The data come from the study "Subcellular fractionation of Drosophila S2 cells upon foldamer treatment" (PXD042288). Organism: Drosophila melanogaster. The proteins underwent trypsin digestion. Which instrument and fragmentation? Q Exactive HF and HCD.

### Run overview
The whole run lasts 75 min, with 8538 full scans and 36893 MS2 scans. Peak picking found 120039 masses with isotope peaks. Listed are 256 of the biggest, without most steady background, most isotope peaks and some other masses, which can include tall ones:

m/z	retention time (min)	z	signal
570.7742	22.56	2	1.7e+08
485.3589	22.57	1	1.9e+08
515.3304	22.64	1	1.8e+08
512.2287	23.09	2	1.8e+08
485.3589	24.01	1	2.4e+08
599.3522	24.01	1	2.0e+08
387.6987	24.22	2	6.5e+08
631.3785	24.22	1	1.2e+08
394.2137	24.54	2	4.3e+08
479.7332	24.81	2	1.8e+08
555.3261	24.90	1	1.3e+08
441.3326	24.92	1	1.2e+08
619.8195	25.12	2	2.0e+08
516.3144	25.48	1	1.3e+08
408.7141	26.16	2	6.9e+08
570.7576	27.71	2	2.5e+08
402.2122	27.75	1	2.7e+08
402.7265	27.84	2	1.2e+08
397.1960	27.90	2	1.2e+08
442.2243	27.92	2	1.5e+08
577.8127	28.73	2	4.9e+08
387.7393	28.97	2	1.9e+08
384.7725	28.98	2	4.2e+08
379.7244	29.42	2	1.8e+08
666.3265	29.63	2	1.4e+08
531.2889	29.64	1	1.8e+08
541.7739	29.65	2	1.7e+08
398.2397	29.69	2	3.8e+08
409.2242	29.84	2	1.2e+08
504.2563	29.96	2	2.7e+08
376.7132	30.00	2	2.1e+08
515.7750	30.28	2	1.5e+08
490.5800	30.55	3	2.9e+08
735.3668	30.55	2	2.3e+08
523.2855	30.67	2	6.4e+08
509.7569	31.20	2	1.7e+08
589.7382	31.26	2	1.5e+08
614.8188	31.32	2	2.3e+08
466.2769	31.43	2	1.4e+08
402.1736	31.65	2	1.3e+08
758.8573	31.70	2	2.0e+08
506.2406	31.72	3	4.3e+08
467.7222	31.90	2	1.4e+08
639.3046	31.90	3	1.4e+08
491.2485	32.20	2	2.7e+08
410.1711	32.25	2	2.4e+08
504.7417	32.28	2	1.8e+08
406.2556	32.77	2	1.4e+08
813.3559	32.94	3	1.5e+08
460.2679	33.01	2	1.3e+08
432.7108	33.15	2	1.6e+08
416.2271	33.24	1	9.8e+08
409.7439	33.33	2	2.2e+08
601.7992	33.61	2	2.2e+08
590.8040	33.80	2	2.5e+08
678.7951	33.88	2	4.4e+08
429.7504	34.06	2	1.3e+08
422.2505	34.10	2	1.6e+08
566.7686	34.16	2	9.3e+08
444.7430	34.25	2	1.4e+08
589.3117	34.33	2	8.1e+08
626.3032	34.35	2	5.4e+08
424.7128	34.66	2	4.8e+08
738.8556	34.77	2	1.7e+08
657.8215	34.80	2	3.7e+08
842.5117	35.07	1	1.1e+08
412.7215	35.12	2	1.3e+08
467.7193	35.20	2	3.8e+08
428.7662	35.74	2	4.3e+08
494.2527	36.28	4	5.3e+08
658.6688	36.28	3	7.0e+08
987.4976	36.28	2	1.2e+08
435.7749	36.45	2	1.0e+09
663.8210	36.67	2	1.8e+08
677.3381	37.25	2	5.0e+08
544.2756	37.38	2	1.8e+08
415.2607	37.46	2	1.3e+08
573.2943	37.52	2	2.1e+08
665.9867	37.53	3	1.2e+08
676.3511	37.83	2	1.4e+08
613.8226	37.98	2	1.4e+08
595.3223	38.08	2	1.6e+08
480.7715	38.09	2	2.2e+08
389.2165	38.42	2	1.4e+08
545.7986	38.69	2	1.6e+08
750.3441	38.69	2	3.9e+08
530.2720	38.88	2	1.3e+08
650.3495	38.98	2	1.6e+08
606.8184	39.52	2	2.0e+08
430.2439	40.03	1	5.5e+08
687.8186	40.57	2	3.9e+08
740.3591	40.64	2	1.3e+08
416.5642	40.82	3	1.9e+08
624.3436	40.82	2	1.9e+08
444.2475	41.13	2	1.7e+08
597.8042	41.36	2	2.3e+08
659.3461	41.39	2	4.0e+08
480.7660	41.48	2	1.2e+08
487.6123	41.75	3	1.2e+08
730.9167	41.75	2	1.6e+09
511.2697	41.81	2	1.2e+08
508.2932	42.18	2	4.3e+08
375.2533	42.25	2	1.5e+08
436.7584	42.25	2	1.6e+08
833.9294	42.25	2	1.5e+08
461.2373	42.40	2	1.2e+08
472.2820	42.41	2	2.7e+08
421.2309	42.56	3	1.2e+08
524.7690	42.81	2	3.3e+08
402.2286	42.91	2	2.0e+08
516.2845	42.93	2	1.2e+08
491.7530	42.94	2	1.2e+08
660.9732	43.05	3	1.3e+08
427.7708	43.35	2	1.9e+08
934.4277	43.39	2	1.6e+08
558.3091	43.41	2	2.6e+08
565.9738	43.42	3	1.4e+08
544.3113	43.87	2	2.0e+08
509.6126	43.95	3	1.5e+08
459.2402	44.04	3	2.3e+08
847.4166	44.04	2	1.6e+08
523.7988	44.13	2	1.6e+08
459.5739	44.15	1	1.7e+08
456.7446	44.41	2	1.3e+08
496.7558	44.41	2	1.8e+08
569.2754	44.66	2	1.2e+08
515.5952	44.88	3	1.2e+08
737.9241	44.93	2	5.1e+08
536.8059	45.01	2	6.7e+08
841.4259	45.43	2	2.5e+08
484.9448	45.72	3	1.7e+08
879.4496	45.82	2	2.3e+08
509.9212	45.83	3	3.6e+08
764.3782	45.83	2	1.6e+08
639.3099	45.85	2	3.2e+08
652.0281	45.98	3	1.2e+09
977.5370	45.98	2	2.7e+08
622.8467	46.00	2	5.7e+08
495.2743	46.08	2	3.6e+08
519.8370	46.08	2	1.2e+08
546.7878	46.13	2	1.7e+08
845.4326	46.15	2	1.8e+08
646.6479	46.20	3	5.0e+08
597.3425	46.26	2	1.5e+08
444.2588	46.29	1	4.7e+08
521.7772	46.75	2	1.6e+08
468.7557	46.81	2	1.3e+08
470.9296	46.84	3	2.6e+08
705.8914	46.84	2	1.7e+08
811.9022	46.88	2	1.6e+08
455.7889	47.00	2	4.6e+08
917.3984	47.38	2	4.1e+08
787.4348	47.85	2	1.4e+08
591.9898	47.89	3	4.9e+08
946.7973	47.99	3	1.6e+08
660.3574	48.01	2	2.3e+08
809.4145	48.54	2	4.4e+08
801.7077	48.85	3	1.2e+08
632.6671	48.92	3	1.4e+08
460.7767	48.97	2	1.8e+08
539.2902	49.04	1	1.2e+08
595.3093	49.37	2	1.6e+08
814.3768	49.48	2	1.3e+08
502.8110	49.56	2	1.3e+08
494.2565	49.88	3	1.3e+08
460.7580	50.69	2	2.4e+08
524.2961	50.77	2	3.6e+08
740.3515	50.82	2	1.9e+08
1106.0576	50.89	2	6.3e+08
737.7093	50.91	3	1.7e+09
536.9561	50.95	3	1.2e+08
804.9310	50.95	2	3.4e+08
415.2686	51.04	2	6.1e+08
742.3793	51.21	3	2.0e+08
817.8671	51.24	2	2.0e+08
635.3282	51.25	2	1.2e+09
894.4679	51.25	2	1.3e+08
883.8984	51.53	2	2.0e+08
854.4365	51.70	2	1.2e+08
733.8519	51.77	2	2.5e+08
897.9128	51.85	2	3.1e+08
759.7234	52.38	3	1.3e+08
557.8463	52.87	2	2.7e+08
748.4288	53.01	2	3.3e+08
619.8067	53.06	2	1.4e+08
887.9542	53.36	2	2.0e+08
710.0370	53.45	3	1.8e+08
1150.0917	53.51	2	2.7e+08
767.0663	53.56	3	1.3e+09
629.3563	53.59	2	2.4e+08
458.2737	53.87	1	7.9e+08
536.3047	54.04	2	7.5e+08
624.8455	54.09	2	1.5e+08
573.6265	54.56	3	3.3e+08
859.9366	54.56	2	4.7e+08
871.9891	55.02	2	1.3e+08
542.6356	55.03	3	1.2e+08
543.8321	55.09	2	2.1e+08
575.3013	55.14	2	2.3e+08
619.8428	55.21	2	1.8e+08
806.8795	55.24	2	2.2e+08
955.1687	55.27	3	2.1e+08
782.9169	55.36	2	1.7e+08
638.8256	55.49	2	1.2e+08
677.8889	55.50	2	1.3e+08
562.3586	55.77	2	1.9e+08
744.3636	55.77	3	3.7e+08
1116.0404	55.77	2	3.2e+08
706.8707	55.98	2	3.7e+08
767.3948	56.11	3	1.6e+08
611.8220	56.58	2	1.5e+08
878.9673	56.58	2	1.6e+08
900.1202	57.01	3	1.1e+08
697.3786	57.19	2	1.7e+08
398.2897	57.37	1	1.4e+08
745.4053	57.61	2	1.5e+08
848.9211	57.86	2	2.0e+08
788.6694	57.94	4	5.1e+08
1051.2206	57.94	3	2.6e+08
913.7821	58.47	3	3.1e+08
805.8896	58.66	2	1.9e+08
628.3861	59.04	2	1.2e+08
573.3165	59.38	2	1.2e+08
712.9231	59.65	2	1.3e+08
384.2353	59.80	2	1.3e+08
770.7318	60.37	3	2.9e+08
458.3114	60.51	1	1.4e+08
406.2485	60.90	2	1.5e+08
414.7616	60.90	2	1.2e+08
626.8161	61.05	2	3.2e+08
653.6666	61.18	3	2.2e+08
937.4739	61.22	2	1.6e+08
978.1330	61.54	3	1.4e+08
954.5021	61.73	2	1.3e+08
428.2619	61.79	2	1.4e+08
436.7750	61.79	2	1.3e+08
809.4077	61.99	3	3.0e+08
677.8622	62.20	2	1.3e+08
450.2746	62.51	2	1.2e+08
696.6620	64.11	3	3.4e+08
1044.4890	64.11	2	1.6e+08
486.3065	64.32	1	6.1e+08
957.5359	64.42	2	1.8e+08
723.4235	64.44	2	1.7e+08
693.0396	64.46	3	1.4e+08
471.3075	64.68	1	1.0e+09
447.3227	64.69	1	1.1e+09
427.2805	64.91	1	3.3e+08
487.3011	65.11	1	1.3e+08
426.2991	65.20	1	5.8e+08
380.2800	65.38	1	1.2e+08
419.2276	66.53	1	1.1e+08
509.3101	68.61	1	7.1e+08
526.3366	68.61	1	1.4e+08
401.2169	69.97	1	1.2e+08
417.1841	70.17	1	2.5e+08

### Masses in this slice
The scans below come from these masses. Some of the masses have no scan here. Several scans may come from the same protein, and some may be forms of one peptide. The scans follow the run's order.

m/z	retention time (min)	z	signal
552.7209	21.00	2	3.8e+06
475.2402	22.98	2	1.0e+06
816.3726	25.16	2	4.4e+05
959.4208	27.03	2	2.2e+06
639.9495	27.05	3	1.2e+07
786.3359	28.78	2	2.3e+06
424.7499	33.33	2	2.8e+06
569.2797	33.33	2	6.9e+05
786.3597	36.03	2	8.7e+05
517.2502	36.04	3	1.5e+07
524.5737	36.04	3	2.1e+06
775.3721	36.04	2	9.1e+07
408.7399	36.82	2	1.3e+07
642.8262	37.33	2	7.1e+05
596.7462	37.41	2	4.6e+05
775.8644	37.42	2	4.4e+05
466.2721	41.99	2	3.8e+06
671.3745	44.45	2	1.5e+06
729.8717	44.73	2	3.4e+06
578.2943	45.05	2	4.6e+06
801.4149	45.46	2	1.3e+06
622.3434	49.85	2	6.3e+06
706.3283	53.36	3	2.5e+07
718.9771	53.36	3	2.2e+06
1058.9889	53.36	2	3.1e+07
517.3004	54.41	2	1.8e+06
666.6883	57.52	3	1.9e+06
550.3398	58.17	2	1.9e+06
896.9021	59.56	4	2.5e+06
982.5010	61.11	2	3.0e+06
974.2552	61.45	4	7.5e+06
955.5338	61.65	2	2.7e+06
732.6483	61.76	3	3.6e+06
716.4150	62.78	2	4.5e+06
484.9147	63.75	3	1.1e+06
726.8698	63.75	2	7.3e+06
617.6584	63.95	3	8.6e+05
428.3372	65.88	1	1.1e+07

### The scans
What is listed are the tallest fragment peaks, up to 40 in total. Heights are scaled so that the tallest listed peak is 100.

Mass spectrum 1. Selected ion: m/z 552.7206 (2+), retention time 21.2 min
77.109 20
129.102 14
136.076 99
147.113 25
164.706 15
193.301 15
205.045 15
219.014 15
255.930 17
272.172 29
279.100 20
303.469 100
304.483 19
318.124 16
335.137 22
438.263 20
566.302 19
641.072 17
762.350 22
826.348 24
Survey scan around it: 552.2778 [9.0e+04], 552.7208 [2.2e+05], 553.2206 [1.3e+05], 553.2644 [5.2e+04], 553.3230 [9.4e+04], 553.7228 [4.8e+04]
Marked peaks: y1 +K at 147.11 | y7 at 826.35 | b2 +YD at 279.10 | y1-H2O at 129.10 | y7-CH4SO at 762.35 | Imm-Y at 136.08
Proposed peptide: YDDM(+15.99)AQAM(+15.99)K (0.30)

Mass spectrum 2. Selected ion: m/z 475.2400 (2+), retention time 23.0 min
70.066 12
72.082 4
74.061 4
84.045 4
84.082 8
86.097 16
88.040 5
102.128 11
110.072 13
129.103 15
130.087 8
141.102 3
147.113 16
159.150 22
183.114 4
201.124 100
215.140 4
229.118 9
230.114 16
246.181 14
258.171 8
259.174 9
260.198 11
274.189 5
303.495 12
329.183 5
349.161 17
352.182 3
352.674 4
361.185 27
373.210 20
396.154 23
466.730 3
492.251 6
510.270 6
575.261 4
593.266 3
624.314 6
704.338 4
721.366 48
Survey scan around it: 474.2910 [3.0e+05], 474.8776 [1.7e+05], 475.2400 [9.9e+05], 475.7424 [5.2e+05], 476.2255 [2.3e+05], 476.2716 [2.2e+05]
Marked peaks: y1 +K at 147.11 | y3 +PE at 373.21 | y4 +H at 510.27 | y5 +N at 624.31 | y6 +P at 721.37 | y6(2+) at 361.19 | b2 +DI at 229.12 | y1-H2O at 129.10 | y1-NH3 at 130.09 | y4-H2O at 492.25 | y6-NH3 at 704.34 | y6-H2O(2+) at 352.18 | y6-NH3(2+) at 352.67 | a1 at 88.04 | a2 at 201.12 | prec-NH3(2+) at 466.73 | internal PNH at 349.16 | internal PNHPE at 575.26 | Imm-P at 70.07 | Imm-E-H2O at 84.05 | Imm-K-NH3 at 84.08 | Imm-L/I at 86.10 | Imm-H at 110.07
Proposed peptide: DIPNHPEK (0.99)

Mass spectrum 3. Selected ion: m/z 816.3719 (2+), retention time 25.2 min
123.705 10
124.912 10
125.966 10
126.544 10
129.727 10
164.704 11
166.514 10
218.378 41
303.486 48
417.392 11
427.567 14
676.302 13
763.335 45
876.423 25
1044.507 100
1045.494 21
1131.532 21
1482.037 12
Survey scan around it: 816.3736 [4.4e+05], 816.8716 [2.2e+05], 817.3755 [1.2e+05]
Marked peaks: y7 at 676.30 | y8 +S at 763.34 | y9 +I at 876.42 | y11 +PA at 1044.51 | y12 +S at 1131.53
Proposed peptide: SAGGNGGSPAISGNSEGGR (0.90)

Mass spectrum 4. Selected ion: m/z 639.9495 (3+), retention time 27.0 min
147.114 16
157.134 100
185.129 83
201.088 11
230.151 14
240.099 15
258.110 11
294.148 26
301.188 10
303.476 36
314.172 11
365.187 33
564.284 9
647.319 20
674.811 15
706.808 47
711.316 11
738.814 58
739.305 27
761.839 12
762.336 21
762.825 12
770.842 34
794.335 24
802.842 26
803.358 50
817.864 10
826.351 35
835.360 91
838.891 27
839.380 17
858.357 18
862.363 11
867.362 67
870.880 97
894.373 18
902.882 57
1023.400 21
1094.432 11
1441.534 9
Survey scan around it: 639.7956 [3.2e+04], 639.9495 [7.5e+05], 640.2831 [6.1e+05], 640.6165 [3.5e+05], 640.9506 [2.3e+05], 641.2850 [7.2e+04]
Marked peaks: y1 +K at 147.11 | y2 +M(+15.99) at 294.15 | y3 +A at 365.19 | y5 +AQ at 564.28 | y6 +M(+15.99) at 711.32 | y7 +D at 826.35 | y12(2+) at 738.81 | y13(2+) +Q at 802.84 | y14(2+) +E at 867.36 | y15(2+) +A at 902.88 | b2 +LA at 185.13 | b3 +E at 314.17 | y2-CH4SO at 230.15 | y3-CH4SO at 301.19 | y6-CH4SO at 647.32 | y12-CH4SO(2+) at 706.81 | y13-CH4SO(2+) at 770.84 | y13-NH3(2+) at 794.34 | y14-CH4SO(2+) at 835.36 | y14-H2O(2+) at 858.36 | y15-CH4SO(2+) at 870.88 | y15-NH3(2+) at 894.37 | a2 at 157.13 | internal AE at 201.09 | internal EQ-H2O at 240.10 | internal EQ at 258.11
Proposed peptide: LAEQSERYDDM(+15.99)AQAM(+15.99)K (0.99)

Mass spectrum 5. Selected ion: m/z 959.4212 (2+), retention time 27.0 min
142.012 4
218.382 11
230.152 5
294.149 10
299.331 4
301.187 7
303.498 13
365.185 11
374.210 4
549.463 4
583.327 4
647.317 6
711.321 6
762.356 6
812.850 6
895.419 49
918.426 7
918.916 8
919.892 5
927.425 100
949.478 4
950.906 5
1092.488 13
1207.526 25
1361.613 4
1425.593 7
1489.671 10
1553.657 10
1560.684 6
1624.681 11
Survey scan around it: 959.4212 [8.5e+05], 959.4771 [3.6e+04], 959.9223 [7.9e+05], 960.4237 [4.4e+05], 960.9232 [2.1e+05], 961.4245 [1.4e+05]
Same neutral mass as scan 4, at another charge and at about the same time. Recurring here: that scan's y2, y3 and y6.
Marked peaks: y2 +M(+15.99)K at 294.15 | y3 +A at 365.19 | y6 +M(+15.99)AQ at 711.32 | b9 at 1092.49 | b10 +D at 1207.53 | b12 +M(+15.99)A at 1425.59 | b13 +Q at 1553.66 | b14 +A at 1624.68 | b14(2+) at 812.85 | y2-CH4SO at 230.15 | y3-CH4SO at 301.19 | y6-CH4SO at 647.32 | prec-CH4SO(2+) at 927.43 | prec-NH3(2+) at 950.91
Proposed peptide: LAEQSERYDDM(+15.99)AQAM(+15.99)K (0.90)

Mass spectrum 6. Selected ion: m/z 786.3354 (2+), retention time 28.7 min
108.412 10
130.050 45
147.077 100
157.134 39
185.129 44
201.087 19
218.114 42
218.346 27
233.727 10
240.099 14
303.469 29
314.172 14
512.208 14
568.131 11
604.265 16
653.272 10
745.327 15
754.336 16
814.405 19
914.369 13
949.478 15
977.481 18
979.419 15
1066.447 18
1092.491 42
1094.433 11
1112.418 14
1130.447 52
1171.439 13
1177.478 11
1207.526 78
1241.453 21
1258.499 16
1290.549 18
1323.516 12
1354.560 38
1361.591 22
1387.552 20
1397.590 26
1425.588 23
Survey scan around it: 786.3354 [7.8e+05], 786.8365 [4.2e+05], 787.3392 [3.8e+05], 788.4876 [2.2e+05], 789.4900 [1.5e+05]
Compared with scan 4, the neutral mass is about 346.17 Da lighter. The peaks in common include that scan's b2 and b3. Moved by the same mass: scan 4's y5 to 218.11 (y2 here).
Marked peaks: y1 +Q at 147.08 | y2 +A at 218.11 | y7 at 914.37 | y9 +SE at 1130.45 | y10 +Q at 1258.50 | y11 +E at 1387.55 | b2 +LA at 185.13 | b3 +E at 314.17 | b7 at 814.41 | b8 +Y at 977.48 | b9 +D at 1092.49 | b10 +D at 1207.53 | b10(2+) at 604.27 | b11 +M(+15.99) at 1354.56 | b12 +A at 1425.59 | y1-NH3 at 130.05 | y2-NH3 at 201.09 | y8-CH4SO at 979.42 | y9-CH4SO at 1066.45 | b12-CH4SO at 1361.59 | a2 at 157.13 | a8 at 949.48 | prec-CH4SO(2+) at 754.34
Proposed peptide: LAEQSERYDDM(+15.99)AQ (0.99)

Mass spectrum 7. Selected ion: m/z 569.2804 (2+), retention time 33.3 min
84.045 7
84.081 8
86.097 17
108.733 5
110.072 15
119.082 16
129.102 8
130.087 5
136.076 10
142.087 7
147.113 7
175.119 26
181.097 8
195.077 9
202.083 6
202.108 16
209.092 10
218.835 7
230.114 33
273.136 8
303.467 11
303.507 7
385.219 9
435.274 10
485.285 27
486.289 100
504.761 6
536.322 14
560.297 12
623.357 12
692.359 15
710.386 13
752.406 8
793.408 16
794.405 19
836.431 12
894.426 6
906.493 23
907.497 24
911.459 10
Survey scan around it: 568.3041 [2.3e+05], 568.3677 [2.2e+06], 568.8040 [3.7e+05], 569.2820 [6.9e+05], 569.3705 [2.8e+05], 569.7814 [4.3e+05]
Marked peaks: y1 +R at 175.12 | y3 +FL at 435.27 | y4 +T at 536.32 | y5 +S at 623.36 | y6 +S at 710.39 | y8 +SN at 911.46 | y9(2+) +P at 504.76 | b2-H2O at 209.09 | Imm-E-H2O at 84.05 | Imm-L/I at 86.10
Proposed peptide: EPSNSSTFLR (0.99)

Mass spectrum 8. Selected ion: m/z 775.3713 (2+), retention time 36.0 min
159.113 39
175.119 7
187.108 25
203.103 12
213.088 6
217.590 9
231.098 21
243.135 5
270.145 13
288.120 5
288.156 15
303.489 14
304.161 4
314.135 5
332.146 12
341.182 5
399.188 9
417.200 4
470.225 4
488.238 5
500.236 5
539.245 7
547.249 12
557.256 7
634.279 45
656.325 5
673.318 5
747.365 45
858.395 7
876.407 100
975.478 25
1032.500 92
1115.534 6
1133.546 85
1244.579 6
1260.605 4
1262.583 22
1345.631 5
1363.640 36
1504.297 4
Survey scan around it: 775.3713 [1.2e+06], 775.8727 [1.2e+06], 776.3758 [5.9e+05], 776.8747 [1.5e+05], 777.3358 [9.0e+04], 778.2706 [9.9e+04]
Marked peaks: y1 +R at 175.12 | y2 +E at 304.16 | y4 +NE at 547.25 | y5 +S at 634.28 | y6 +L at 747.37 | y7 +E at 876.41 | y8 +V at 975.48 | y8(2+) at 488.24 | y9 +G at 1032.50 | y10 +T at 1133.55 | y11 +E at 1262.58 | y12 +T at 1363.64 | b2 +SV at 187.11 | b3 +T at 288.16 | b4 +E at 417.20 | y7-H2O at 858.40 | y10-H2O at 1115.53 | y11-H2O at 1244.58 | y12-H2O at 1345.63 | y12-H2O(2+) at 673.32 | b3-H2O at 270.15 | b4-H2O at 399.19 | b5-H2O at 500.24 | b6-H2O at 557.26 | b7-H2O at 656.33 | a2 at 159.11 | internal TE-CO at 203.10 | internal TE-H2O at 213.09 | internal TE at 231.10 | internal EL at 243.14 | internal ETG at 288.12 | internal TET-H2O at 314.14 | internal TET at 332.15
Proposed peptide: SVTETGVELSNEER (0.99)

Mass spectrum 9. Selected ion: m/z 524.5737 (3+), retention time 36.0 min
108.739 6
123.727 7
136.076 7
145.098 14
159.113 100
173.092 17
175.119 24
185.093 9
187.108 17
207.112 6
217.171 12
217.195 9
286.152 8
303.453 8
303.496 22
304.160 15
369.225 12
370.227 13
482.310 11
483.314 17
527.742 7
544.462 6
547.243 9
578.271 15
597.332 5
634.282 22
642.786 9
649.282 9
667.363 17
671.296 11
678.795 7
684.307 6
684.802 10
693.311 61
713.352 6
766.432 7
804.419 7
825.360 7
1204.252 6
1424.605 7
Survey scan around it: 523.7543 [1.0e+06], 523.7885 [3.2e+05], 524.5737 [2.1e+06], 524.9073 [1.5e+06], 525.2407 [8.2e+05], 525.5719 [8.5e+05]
Relative to scan 8, the neutral mass is about 21.97 Da heavier. The peaks in common include that scan's b2, y1, y2, y4 and y5.
Marked peaks: y1 +R at 175.12 | y2 +E at 304.16 | y4 +NE at 547.24 | y5 +S at 634.28 | y9(2+) at 527.74 | y10(2+) +T at 578.27 | y11(2+) +E at 642.79 | y12(2+) +T at 693.31 | b2 +SV at 187.11 | b8 at 825.36 | y2-H2O at 286.15 | y12-H2O(2+) at 684.31 | y12-NH3(2+) at 684.80 | a2 at 159.11
Proposed peptide: SVTETGVELSNEER with a sodium ion in place of a proton (+21.982 Da) (unlocalised) (0.90)

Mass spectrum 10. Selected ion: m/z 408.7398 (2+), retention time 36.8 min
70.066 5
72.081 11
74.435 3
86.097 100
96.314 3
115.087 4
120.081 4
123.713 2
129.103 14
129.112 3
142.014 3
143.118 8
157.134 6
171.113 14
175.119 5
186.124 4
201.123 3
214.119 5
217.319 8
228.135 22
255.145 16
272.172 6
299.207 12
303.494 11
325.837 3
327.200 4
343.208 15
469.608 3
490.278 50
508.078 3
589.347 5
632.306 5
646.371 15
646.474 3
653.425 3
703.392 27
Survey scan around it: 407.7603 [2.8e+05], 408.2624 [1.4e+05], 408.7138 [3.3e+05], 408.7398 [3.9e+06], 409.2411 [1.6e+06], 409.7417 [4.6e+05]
Marked peaks: y1 +R at 175.12 | y2 +P at 272.17 | y3 +A at 343.21 | y4 +F at 490.28 | y5 +V at 589.35 | y6 +G at 646.37 | y7 +G at 703.39 | b2 +LG at 171.11 | b3 +G at 228.14 | b4 +V at 327.20 | y2-NH3 at 255.15 | a2 at 143.12 | a4 at 299.21 | internal GGV at 214.12 | Imm-P at 70.07 | Imm-V at 72.08 | Imm-L/I at 86.10 | Imm-F at 120.08
Proposed peptide: LGGVFAPR (0.90)

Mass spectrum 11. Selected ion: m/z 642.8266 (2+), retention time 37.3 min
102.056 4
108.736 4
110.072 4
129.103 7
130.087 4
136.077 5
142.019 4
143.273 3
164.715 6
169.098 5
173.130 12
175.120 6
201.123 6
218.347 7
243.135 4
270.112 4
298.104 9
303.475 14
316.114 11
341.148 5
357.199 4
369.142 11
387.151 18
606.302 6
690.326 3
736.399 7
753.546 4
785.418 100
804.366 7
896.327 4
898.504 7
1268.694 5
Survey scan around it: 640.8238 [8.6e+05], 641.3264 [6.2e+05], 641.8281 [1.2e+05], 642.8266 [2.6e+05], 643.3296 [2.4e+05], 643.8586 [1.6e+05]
Marked peaks: y1 +R at 175.12 | y7 at 785.42 | y8 +I at 898.50 | b3 +EDA at 316.11 | b4 +A at 387.15 | b3-H2O at 298.10 | b4-H2O at 369.14 | a1 at 102.06 | internal VT-CO at 173.13 | internal VT at 201.12
Proposed peptide: EDAAIPVTTPDR (0.90)

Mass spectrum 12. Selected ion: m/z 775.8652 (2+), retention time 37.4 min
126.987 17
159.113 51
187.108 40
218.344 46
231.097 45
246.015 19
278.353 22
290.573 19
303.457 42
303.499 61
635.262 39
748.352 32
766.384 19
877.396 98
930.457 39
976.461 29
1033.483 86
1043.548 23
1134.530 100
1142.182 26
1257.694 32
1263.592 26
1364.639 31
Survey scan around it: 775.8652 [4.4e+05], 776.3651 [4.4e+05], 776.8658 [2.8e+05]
Against scan 8, the neutral mass is about 0.99 Da heavier. Shared peaks include that scan's b2. Moved by the same mass: that scan's y5 to 635.26, y6 to 748.35, y7 to 877.40, y8 to 976.46, y9 to 1033.48.
Marked peaks: y5 at 635.26 | y6 +L at 748.35 | y7 +E at 877.40 | y8 +V at 976.46 | y9 +G at 1033.48 | y10 +T at 1134.53 | y11 +E at 1263.59 | y12 +T at 1364.64 | b2 +SV at 187.11 | a2 at 159.11 | internal TE at 231.10
Proposed peptide: SVTETGVELSN(+0.98)EER (0.90)

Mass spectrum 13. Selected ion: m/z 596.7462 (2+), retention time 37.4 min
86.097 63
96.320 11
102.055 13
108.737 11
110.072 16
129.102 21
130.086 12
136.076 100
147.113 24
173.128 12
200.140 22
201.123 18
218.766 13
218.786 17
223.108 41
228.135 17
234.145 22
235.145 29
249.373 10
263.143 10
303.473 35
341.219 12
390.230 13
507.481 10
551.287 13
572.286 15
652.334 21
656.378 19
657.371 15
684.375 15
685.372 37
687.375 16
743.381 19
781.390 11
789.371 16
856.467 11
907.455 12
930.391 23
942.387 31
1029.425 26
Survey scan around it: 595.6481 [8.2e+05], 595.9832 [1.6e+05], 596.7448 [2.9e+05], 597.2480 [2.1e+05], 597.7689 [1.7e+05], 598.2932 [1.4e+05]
Marked peaks: y1 +K at 147.11 | y2 +S at 234.15 | y4 +GV at 390.23 | y6 +FD at 652.33 | y8 +C[+58.0055]E at 942.39 | y9 +S at 1029.43 | y1-H2O at 129.10 | y1-NH3 at 130.09 | a2 at 223.11 | Imm-E at 102.06 | Imm-Y at 136.08
Proposed peptide: YSC[+58.0055]EFDGVSK (0.90)

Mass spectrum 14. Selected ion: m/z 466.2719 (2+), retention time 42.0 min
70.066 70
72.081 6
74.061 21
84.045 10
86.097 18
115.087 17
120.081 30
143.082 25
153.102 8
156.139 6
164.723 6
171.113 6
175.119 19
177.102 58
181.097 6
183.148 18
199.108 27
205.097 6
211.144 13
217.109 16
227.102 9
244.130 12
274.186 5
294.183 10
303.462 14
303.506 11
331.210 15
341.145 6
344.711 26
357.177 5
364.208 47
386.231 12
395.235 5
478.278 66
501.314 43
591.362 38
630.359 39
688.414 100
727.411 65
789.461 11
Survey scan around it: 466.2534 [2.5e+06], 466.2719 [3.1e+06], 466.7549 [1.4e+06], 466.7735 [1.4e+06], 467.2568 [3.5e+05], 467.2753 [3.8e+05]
Marked peaks: y1 +R at 175.12 | y2 +V at 274.19 | y3 +G at 331.21 | y4 +F at 478.28 | y5 +L at 591.36 | y6 +P at 688.41 | y6(2+) at 344.71 | y7 +T at 789.46 | y7(2+) at 395.24 | b2 +AA at 143.08 | b3 +T at 244.13 | y7-H2O(2+) at 386.23 | a2 at 115.09 | internal TP-CO at 171.11 | internal FG-CO at 177.10 | internal TP-H2O at 181.10 | internal PL-CO at 183.15 | internal TP at 199.11 | internal FG at 205.10 | internal PL at 211.14 | Imm-P at 70.07 | Imm-V at 72.08 | Imm-T at 74.06 | Imm-L/I at 86.10 | Imm-F at 120.08
Proposed peptide: AATPLFGVR (0.99)

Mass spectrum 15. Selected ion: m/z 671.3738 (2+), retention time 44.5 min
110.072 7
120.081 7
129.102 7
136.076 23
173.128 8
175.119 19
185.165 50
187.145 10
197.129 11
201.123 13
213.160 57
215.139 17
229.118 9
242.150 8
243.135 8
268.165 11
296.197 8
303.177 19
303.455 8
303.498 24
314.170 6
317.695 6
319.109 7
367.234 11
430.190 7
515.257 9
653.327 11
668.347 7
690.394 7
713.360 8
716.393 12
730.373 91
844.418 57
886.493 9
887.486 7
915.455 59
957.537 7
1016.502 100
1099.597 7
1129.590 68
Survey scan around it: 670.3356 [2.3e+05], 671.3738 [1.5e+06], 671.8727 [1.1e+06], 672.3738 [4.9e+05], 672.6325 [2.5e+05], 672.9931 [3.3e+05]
Marked peaks: y1 +R at 175.12 | y6 at 730.37 | y7 +N at 844.42 | y8 +A at 915.46 | y9 +T at 1016.50 | y10 +I at 1129.59 | b2 +LV at 213.16 | a2 at 185.17 | internal IT-CO at 187.15 | internal IT-H2O at 197.13 | internal IT at 215.14 | internal EI at 243.14
Proposed peptide: LVITANPSEIER (0.99)

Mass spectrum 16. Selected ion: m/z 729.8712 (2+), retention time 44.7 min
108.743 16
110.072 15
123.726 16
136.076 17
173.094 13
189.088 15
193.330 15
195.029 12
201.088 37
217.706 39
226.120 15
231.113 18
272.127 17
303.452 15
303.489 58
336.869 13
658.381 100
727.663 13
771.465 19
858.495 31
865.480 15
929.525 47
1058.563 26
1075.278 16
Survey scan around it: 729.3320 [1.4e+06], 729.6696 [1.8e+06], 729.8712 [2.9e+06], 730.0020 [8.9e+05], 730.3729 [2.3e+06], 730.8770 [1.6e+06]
Marked peaks: y6 at 658.38 | y7 +I at 771.47 | y8 +S at 858.50 | y9 +A at 929.53 | y10 +E at 1058.56 | b2 +EA at 201.09 | b3 +A at 272.13 | a2 at 173.09
Proposed peptide: EAAEEASIPSDLVK (0.99)

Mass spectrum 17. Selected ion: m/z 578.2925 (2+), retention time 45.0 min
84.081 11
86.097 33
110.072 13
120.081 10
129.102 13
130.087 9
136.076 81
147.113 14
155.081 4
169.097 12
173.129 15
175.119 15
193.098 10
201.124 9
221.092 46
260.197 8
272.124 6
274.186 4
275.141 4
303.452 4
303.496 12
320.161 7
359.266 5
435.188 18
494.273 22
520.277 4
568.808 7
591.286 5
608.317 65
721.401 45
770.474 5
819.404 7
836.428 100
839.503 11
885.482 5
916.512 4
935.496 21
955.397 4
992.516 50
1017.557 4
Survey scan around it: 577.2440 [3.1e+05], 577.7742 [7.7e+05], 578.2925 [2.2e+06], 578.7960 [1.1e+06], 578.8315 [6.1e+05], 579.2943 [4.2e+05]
Marked peaks: y1 +R at 175.12 | y2 +V at 274.19 | y4 +GY at 494.27 | y5 +N at 608.32 | y6 +I at 721.40 | y7 +D at 836.43 | y8 +V at 935.50 | y9 +G at 992.52 | b2 +YG at 221.09 | b3 +V at 320.16 | b4 +D at 435.19 | y5-NH3 at 591.29 | y7-NH3 at 819.40 | a2 at 193.10 | internal GVD at 272.12 | Imm-L/I at 86.10 | Imm-Y at 136.08
Proposed peptide: YGVDINGYVR (0.99)

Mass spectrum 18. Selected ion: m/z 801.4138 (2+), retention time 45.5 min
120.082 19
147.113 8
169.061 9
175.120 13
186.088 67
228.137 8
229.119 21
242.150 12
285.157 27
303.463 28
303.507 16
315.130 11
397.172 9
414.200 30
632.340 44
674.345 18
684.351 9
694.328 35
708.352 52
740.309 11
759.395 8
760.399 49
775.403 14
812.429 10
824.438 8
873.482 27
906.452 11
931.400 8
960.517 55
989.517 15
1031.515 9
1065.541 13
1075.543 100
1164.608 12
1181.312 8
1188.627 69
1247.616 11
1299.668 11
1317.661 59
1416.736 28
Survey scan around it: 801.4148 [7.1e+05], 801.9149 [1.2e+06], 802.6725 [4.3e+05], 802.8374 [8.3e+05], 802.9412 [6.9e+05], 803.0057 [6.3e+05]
Marked peaks: y1 +R at 175.12 | y6 at 632.34 | y7 +Q at 760.40 | y8 +L at 873.48 | y9 +S at 960.52 | y10 +D at 1075.54 | y11 +I at 1188.63 | y12 +E at 1317.66 | y13 +V at 1416.74 | b2 +GQ at 186.09 | b3 +V at 285.16 | b4 +E at 414.20 | y12-H2O at 1299.67 | b2-NH3 at 169.06 | b4-NH3 at 397.17 | internal QV at 228.14 | internal VE at 229.12 | internal LQ at 242.15
Proposed peptide: GQVEIDSLQGSELAR (0.99)

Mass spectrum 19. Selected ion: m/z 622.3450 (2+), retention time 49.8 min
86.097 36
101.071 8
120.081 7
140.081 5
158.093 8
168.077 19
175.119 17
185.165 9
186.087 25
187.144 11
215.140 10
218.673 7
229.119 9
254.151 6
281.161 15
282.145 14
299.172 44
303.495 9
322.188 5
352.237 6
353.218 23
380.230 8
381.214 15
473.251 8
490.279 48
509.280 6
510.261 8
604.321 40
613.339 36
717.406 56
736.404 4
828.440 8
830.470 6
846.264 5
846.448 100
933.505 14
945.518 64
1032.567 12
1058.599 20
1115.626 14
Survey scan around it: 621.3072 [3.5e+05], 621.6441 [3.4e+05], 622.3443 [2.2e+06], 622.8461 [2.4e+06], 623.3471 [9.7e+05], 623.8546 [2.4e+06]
Marked peaks: y1 +R at 175.12 | y2 +F at 322.19 | y4 +PA at 490.28 | y5 +N at 604.32 | y6 +L at 717.41 | y7 +E at 846.45 | y8 +V at 945.52 | y9 +L at 1058.60 | y10 +G at 1115.63 | b2 +QG at 186.09 | b3 +L at 299.17 | y4-NH3 at 473.25 | y7-H2O at 828.44 | b2-H2O at 168.08 | b3-H2O at 281.16 | b3-NH3 at 282.15 | b4-H2O at 380.23 | b4-NH3 at 381.21 | b5-NH3 at 510.26 | b7-H2O at 736.40 | a1 at 101.07 | a2 at 158.09 | prec-H2O(2+) at 613.34 | internal VE at 229.12 | Imm-L/I at 86.10 | Imm-F at 120.08
Proposed peptide: QGLVELNPAFR (0.99)

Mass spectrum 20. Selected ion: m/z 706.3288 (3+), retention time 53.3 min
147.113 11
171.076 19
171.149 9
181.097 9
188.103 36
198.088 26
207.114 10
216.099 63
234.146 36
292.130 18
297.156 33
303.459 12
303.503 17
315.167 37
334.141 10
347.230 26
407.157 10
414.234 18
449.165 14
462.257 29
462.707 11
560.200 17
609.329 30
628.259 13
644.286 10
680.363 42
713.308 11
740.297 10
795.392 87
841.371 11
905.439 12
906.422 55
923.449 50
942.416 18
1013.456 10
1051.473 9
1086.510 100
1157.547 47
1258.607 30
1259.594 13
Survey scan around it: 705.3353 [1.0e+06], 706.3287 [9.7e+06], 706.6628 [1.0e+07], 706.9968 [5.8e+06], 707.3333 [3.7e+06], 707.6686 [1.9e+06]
Marked peaks: y1 +K at 147.11 | y2 +S at 234.15 | y3 +I at 347.23 | y4 +D at 462.26 | y5 +F at 609.33 | y6 +A at 680.36 | y7 +D at 795.39 | y8 +Q at 923.45 | y9 +Y at 1086.51 | y10 +A at 1157.55 | y11 +T at 1258.61 | b2 +NT at 216.10 | b3 +V at 315.17 | b4 +V at 414.23 | b6 +DD at 644.29 | y8-H2O at 905.44 | y8-NH3 at 906.42 | b2-H2O at 198.09 | b3-H2O at 297.16 | b7-H2O at 713.31 | b8-H2O at 841.37 | b9-H2O at 942.42 | b10-H2O at 1013.46 | a2 at 188.10 | internal YQ at 292.13 | internal DAF at 334.14 | internal YQD at 407.16 | internal DAFD at 449.17
Proposed peptide: NTVVDDSQTAYQDAFDISK (0.99)

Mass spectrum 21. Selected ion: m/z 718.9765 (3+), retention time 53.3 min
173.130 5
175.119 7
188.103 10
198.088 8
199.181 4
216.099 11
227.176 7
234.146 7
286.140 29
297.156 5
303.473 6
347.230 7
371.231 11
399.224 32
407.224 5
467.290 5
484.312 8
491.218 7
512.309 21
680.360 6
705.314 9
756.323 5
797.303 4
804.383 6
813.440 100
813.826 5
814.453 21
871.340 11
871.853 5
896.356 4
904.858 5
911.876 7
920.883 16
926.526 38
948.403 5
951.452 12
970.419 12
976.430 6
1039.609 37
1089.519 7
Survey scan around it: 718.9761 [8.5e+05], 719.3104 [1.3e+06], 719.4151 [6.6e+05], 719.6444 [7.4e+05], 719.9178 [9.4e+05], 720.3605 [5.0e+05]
Marked peaks: y2 +SK at 234.15 | y3 +I at 347.23 | y6 +AFD at 680.36 | y13(2+) at 756.32 | y14(2+) +D at 813.83 | y15(2+) +D at 871.34 | y16(2+) +V at 920.88 | y17(2+) +V at 970.42 | b2 +NT at 216.10 | y16-H2O(2+) at 911.88 | b2-H2O at 198.09 | b3-H2O at 297.16 | a2 at 188.10
Proposed peptide: NTVVDDSQTAYQDAFDISK and a calcium ion in place of two protons (+37.947 Da), position not fixed by the fragments (0.40)

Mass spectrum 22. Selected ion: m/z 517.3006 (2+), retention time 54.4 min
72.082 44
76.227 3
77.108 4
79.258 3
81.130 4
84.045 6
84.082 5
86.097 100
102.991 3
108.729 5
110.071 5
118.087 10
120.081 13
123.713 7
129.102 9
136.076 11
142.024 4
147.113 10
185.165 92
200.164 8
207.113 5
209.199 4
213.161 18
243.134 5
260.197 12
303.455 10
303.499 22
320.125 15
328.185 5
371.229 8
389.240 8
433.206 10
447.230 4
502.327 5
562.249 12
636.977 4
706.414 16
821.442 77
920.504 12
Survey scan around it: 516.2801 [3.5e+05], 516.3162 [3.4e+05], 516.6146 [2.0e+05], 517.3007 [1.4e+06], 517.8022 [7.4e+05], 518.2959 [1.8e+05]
Marked peaks: y1 +K at 147.11 | y2 +L at 260.20 | y3 +E at 389.24 | y4 +L at 502.33 | y6 +GF at 706.41 | y7 +D at 821.44 | y8 +V at 920.50 | b2 +LV at 213.16 | b3 +D at 328.19 | y1-H2O at 129.10 | y3-H2O at 371.23 | a2 at 185.17 | internal LE at 243.13 | internal DGF at 320.13 | internal DGFL at 433.21 | Imm-V at 72.08 | Imm-E-H2O at 84.05 | Imm-K-NH3 at 84.08 | Imm-L/I at 86.10 | Imm-F at 120.08
Proposed peptide: LVDGFLELK (0.99)

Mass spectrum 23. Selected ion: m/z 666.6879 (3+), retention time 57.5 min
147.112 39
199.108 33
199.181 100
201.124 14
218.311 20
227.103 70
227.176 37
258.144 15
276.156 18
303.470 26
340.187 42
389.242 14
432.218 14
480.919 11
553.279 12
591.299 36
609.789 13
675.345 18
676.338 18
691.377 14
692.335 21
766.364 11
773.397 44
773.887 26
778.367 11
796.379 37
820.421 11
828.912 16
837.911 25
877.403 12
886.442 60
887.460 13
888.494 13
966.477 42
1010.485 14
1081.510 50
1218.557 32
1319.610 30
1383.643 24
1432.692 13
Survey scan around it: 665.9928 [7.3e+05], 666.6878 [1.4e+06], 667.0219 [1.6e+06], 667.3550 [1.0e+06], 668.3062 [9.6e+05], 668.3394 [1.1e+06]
Marked peaks: y1 +K at 147.11 | y2 +E at 276.16 | y3 +L at 389.24 | y6 +EYD at 796.38 | y8 +GI at 966.48 | y9 +D at 1081.51 | y10 +H at 1218.56 | y10(2+) at 609.79 | y11 +T at 1319.61 | y12 +L at 1432.69 | y13(2+) +I at 773.40 | y14(2+) +E at 837.91 | y15(2+) +P at 886.44 | y15(3+) at 591.30 | b2 +LL at 227.18 | y2-H2O at 258.14 | y6-H2O at 778.37 | y14-H2O(2+) at 828.91 | a2 at 199.18 | internal PE-CO at 199.11 | internal PE at 227.10 | internal LPE at 340.19 | internal PEILTH at 691.38
Proposed peptide: LLPEILTHDGIEYDLEK (0.99)

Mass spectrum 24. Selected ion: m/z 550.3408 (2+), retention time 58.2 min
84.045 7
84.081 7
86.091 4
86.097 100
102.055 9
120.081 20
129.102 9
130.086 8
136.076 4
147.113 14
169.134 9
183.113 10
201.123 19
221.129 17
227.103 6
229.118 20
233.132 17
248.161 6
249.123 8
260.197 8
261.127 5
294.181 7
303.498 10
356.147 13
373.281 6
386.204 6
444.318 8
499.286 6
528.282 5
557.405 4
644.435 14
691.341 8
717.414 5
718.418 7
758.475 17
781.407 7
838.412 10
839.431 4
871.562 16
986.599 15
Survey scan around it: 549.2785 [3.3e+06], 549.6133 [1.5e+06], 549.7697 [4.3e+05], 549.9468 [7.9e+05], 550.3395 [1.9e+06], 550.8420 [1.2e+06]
Marked peaks: y1 +K at 147.11 | y2 +L at 260.20 | y3 +I at 373.28 | y4 +A at 444.32 | y5 +I at 557.41 | y6 +S at 644.44 | y7 +N at 758.48 | y8 +L at 871.56 | b2 +LD at 229.12 | y1-H2O at 129.10 | y1-NH3 at 130.09 | a2 at 201.12 | internal NSIA at 386.20 | Imm-K-NH3 at 84.08 | Imm-L/I at 86.10
Proposed peptide: LDLNSIAILK (0.99)

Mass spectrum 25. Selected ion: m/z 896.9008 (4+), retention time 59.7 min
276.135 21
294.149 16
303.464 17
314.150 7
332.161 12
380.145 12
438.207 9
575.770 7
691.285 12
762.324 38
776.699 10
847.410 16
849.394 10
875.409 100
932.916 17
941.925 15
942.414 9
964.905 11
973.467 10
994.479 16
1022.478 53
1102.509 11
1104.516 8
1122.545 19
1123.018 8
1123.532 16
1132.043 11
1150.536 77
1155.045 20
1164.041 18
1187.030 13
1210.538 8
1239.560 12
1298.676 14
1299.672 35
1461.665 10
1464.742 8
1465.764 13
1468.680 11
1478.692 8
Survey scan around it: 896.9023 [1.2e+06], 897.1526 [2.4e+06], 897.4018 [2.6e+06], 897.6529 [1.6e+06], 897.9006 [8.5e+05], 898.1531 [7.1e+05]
Marked peaks: y2 +M[+15.9949]K at 294.15 | y8 at 973.47 | y9 +E at 1102.51 | y10 +H at 1239.56 | b5 at 691.29
Proposed peptide: FRC[+58.0055]PESLFQPSFLGM[+15.9949]EAC[+58.0055]GIHETTYNSIM[+15.9949]K (0.60)

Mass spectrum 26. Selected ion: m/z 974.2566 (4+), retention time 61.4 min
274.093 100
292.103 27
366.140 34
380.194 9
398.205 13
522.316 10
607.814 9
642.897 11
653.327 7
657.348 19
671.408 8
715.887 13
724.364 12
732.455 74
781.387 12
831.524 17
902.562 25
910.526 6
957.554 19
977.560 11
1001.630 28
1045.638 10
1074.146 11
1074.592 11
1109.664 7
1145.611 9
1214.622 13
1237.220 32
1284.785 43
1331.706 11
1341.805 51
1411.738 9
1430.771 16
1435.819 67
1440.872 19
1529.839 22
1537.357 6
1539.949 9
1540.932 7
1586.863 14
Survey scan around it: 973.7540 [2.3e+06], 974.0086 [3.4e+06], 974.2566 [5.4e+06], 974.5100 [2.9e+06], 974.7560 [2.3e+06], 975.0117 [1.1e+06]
Marked peaks: nothing assigned
Proposed peptide: not identified

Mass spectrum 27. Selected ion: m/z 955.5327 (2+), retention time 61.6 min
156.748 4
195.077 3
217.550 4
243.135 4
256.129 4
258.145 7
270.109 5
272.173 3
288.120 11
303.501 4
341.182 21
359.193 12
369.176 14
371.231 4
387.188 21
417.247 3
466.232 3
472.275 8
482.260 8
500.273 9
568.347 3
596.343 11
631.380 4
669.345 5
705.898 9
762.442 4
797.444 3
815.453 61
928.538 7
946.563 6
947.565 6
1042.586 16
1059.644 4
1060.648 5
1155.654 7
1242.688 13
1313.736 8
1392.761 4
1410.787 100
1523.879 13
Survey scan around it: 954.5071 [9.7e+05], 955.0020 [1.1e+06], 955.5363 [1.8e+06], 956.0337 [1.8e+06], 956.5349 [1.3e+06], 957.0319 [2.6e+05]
Marked peaks: y7 at 815.45 | y8 +I at 928.54 | y9 +N at 1042.59 | y11 +SI at 1242.69 | y12 +A at 1313.74 | y13 +P at 1410.79 | y13(2+) at 705.90 | y14 +L at 1523.88 | y14(2+) at 762.44 | b3 +ETG at 288.12 | b4 +V at 387.19 | b5 +L at 500.27 | y2-H2O at 258.15 | y3-H2O at 371.23 | y7-H2O at 797.44 | b3-H2O at 270.11 | b4-H2O at 369.18 | b5-H2O at 482.26 | a4 at 359.19 | a5 at 472.28 | internal EL at 243.14 | internal PAS at 256.13 | internal PASINI at 596.34 | internal PLSELE at 669.35
Proposed peptide: ETGVLPASINIPLSELEK (0.99)
Probable co-eluting peptide: EFTDNELITTLTIGNVK [z=2] - y4 at 417.25 | y6 at 631.38 | y9 at 946.56 | y10 at 1059.64

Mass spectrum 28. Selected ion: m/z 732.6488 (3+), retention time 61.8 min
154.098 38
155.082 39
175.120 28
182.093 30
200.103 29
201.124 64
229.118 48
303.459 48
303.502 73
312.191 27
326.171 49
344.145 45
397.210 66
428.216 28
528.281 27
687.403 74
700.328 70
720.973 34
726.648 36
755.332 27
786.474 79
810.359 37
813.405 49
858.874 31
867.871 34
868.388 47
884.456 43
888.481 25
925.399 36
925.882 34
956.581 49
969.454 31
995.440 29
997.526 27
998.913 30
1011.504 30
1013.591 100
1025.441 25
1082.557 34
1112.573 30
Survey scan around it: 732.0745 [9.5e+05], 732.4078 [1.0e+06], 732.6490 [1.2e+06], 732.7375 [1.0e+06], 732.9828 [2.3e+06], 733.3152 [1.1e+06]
Marked peaks: y3 +SYK at 397.21 | y6 +NED at 755.33 | y7 +L at 868.39 | y8 +T at 969.45 | y14(2+) at 810.36 | y15(2+) +D at 867.87 | y16(2+) +D at 925.40 | y17(2+) +F at 998.91 | b2 +QA at 200.10 | y15-H2O(2+) at 858.87 | y18-H2O(2+) at 1025.44 | b2-H2O at 182.09 | prec-H2O(3+) at 726.65
Proposed peptide: QAFDDAIAELDTLNEDSYK plus a calcium ion in place of two protons (+37.947 Da), site not determined (0.40)

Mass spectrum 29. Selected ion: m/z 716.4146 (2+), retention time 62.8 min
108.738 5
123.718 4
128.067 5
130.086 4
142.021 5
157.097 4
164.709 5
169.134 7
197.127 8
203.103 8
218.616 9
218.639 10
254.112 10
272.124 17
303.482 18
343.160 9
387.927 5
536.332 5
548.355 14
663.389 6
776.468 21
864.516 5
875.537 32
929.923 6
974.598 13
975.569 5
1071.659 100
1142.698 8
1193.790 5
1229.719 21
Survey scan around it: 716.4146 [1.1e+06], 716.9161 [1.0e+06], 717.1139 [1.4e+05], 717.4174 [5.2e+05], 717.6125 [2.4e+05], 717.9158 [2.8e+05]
Marked peaks: y4 at 548.36 | y5 +D at 663.39 | y6 +I at 776.47 | y7 +V at 875.54 | y8 +V at 974.60 | y9 +P at 1071.66 | y9(2+) at 536.33 | y10 +A at 1142.70 | y11 +S at 1229.72 | b2 +TT at 203.10 | b3-H2O at 272.12 | b4-H2O at 343.16 | internal PV-CO at 169.13 | internal PV at 197.13
Proposed peptide: TTSAPVVIDFLIR (0.99)

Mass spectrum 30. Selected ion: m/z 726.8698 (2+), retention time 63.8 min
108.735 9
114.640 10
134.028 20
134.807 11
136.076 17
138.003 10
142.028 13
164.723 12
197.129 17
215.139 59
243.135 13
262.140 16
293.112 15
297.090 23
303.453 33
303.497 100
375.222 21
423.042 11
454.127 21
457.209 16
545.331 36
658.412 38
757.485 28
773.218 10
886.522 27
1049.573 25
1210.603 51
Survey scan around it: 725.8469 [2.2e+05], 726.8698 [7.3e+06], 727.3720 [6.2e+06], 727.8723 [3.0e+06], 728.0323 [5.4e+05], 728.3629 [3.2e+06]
Marked peaks: y2 +DK at 262.14 | y3 +L at 375.22 | y5 +GL at 545.33 | y6 +L at 658.41 | y7 +V at 757.49 | y8 +E at 886.52 | y9 +Y at 1049.57 | y10 +C[+58.0055] at 1210.60 | b2 +EI at 243.14 | a2 at 215.14 | internal YE at 293.11 | internal C[+58.0055]YE at 454.13 | Imm-Y at 136.08
Proposed peptide: EIC[+58.0055]YEVLGLLDK (0.90)

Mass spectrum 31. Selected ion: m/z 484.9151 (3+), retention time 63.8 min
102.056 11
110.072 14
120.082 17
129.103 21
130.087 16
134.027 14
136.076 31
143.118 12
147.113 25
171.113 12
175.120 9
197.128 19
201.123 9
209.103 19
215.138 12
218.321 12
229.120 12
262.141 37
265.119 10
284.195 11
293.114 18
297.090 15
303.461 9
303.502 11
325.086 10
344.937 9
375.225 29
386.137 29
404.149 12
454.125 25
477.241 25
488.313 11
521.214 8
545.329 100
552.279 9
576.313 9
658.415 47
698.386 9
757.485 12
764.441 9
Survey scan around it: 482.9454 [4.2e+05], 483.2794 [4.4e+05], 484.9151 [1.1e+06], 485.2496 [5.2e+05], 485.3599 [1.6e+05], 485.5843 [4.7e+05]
Same neutral mass as scan 30, at another charge and at about the same time. Recurring here: that scan's y2, y3, y5, y6 and y7.
Marked peaks: y1 +K at 147.11 | y2 +D at 262.14 | y3 +L at 375.23 | y4 +L at 488.31 | y5 +G at 545.33 | y6 +L at 658.42 | y7 +V at 757.49 | b3 +EIC[+58.0055] at 404.15 | y1-H2O at 129.10 | y1-NH3 at 130.09 | b3-H2O at 386.14 | a1 at 102.06 | a2 at 215.14 | internal LG-CO at 143.12 | internal LG at 171.11 | internal EV-CO at 201.12 | internal EV at 229.12 | internal YE-CO at 265.12 | internal LGL at 284.20 | internal YE at 293.11 | internal C[+58.0055]Y-CO at 297.09 | internal C[+58.0055]Y at 325.09 | Imm-Y at 136.08
Proposed peptide: EIC[+58.0055]YEVLGLLDK (0.90)

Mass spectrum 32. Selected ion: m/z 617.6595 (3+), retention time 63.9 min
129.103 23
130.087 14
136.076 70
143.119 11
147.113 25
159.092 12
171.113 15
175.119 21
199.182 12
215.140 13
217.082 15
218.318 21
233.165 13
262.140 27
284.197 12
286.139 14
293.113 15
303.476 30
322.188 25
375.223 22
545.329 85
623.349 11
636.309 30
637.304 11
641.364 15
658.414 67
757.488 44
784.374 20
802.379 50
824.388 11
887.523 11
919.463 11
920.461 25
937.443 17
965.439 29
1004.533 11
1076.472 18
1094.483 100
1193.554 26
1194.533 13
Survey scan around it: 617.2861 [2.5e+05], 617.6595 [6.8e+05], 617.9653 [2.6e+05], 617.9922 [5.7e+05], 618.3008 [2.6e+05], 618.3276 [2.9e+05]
Against scan 30, this peptide measures about 398.23 Da heavier. The peaks in common include scan 30's y2, y3, y5, y6 and y7. Moved by the same mass: scan 30's b2 to 641.36 (b5 here).
Marked peaks: y1 +K at 147.11 | y2 +D at 262.14 | y3 +L at 375.22 | y5 +GL at 545.33 | y6 +L at 658.41 | y7 +V at 757.49 | b5 at 641.36 | b6 +C[+58.0055] at 802.38 | b7 +Y at 965.44 | b8 +E at 1094.48 | b9 +V at 1193.55 | y1-H2O at 129.10 | y1-NH3 at 130.09 | b5-H2O at 623.35 | b6-H2O at 784.37 | b8-H2O at 1076.47 | a2 at 215.14 | a7 at 937.44 | internal LG-CO at 143.12 | internal LG at 171.11 | internal LGL at 284.20 | internal YE at 293.11 | Imm-Y at 136.08
Proposed peptide: ELREIC[+58.0055]YEVLGLLDK (0.90)

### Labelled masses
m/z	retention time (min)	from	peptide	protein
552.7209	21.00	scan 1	YDDM(+15.99)AQAM(+15.99)K (only a guess)	14-3-3zeta, if the peptide is right
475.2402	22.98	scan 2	DIPNHPEK	Tst1
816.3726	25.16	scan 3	SAGGNGGSPAISGNSEGGR	dNAT1
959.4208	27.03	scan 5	LAEQSERYDDM(+15.99)AQAM(+15.99)K	14-3-3zeta
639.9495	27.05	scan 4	LAEQSERYDDM(+15.99)AQAM(+15.99)K	14-3-3zeta
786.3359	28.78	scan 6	LAEQSERYDDM(+15.99)AQ	14-3-3zeta
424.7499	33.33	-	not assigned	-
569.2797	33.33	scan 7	EPSNSSTFLR	dNAT1
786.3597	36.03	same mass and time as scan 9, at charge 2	SVTETGVELSNEER plus a sodium ion in place of a proton (+21.982 Da), site not determined	14-3-3zeta
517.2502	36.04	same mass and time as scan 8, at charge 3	SVTETGVELSNEER	14-3-3zeta
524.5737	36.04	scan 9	SVTETGVELSNEER, carrying a sodium ion in place of a proton (+21.982 Da) at an undetermined site	14-3-3zeta
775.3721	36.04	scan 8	SVTETGVELSNEER	14-3-3zeta
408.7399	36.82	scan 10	LGGVFAPR	-
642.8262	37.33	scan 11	EDAAIPVTTPDR	dNAT1
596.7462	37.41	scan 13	YSC[+58.0055]EFDGVSK	Bsg
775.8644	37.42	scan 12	SVTETGVELSN(+0.98)EER	14-3-3zeta
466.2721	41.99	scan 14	AATPLFGVR	LD01937p (Q7PLS1)
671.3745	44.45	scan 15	LVITANPSEIER	dNAT1
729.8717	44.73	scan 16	EAAEEASIPSDLVK	LD01937p (Q7PLS1)
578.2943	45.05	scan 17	YGVDINGYVR	LD01937p (Q7PLS1)
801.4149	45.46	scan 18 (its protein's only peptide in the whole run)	GQVEIDSLQGSELAR	vlc (rests on one peptide)
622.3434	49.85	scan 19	QGLVELNPAFR	LD01937p (Q7PLS1)
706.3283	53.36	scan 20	NTVVDDSQTAYQDAFDISK	14-3-3zeta
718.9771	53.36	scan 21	NTVVDDSQTAYQDAFDISK + a calcium ion in place of two protons (+37.947 Da) (site open) (only a guess)	14-3-3zeta, if the peptide is right
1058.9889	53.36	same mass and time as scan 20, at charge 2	NTVVDDSQTAYQDAFDISK	14-3-3zeta
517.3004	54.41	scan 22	LVDGFLELK	dNAT1
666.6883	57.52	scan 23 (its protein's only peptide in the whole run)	LLPEILTHDGIEYDLEK	RE07960p (Q8SZB7) (rests on one peptide)
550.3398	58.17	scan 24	LDLNSIAILK	dNAT1
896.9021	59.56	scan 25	FRC[+58.0055]PESLFQPSFLGM[+15.9949]EAC[+58.0055]GIHETTYNSIM[+15.9949]K (uncertain)	Act42A, if the peptide is right
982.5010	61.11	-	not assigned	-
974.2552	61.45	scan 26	not assigned	-
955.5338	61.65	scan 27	ETGVLPASINIPLSELEK	Tst1
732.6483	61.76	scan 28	QAFDDAIAELDTLNEDSYK plus a calcium ion in place of two protons (+37.947 Da), site not determined (only a guess)	14-3-3zeta, if the peptide is right
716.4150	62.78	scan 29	TTSAPVVIDFLIR	LD01937p (Q7PLS1)
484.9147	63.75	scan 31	EIC[+58.0055]YEVLGLLDK	14-3-3zeta
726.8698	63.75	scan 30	EIC[+58.0055]YEVLGLLDK	14-3-3zeta
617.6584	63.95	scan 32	ELREIC[+58.0055]YEVLGLLDK	14-3-3zeta
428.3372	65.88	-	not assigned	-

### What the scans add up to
- Scans 2 and 27: 2 peptides of Sulfurtransferase (Tst1, Q9VG33). These scans cover residues 9-16 and 29-46 of its 110 residues.
- Scans 3, 7, 11, 15, 22 and 24: 6 peptides of Eukaryotic translation initiation factor 4 gamma 2 (dNAT1, Q5KTT4). These scans cover residues 104-115, 205-223, 581-590, 627-636, 1171-1182 and 1186-1194 of its 1526 residues.
- Scans 4, 5, 6, 8, 9, 12, 20, 30, 31 and 32: 6 peptides of 14-3-3 protein zeta (14-3-3zeta, P29310). These scans cover residues 15-44, 92-106 and 142-160 of its 248 residues. Scans 1, 21 and 28 may belong here too.
- Scans 14, 16, 17, 19 and 29: 5 peptides of LD01937p (Dmel\CG12567, Q7PLS1). These scans cover residues 69-79, 127-135, 137-146, 191-204 and 269-281 of its 349 residues.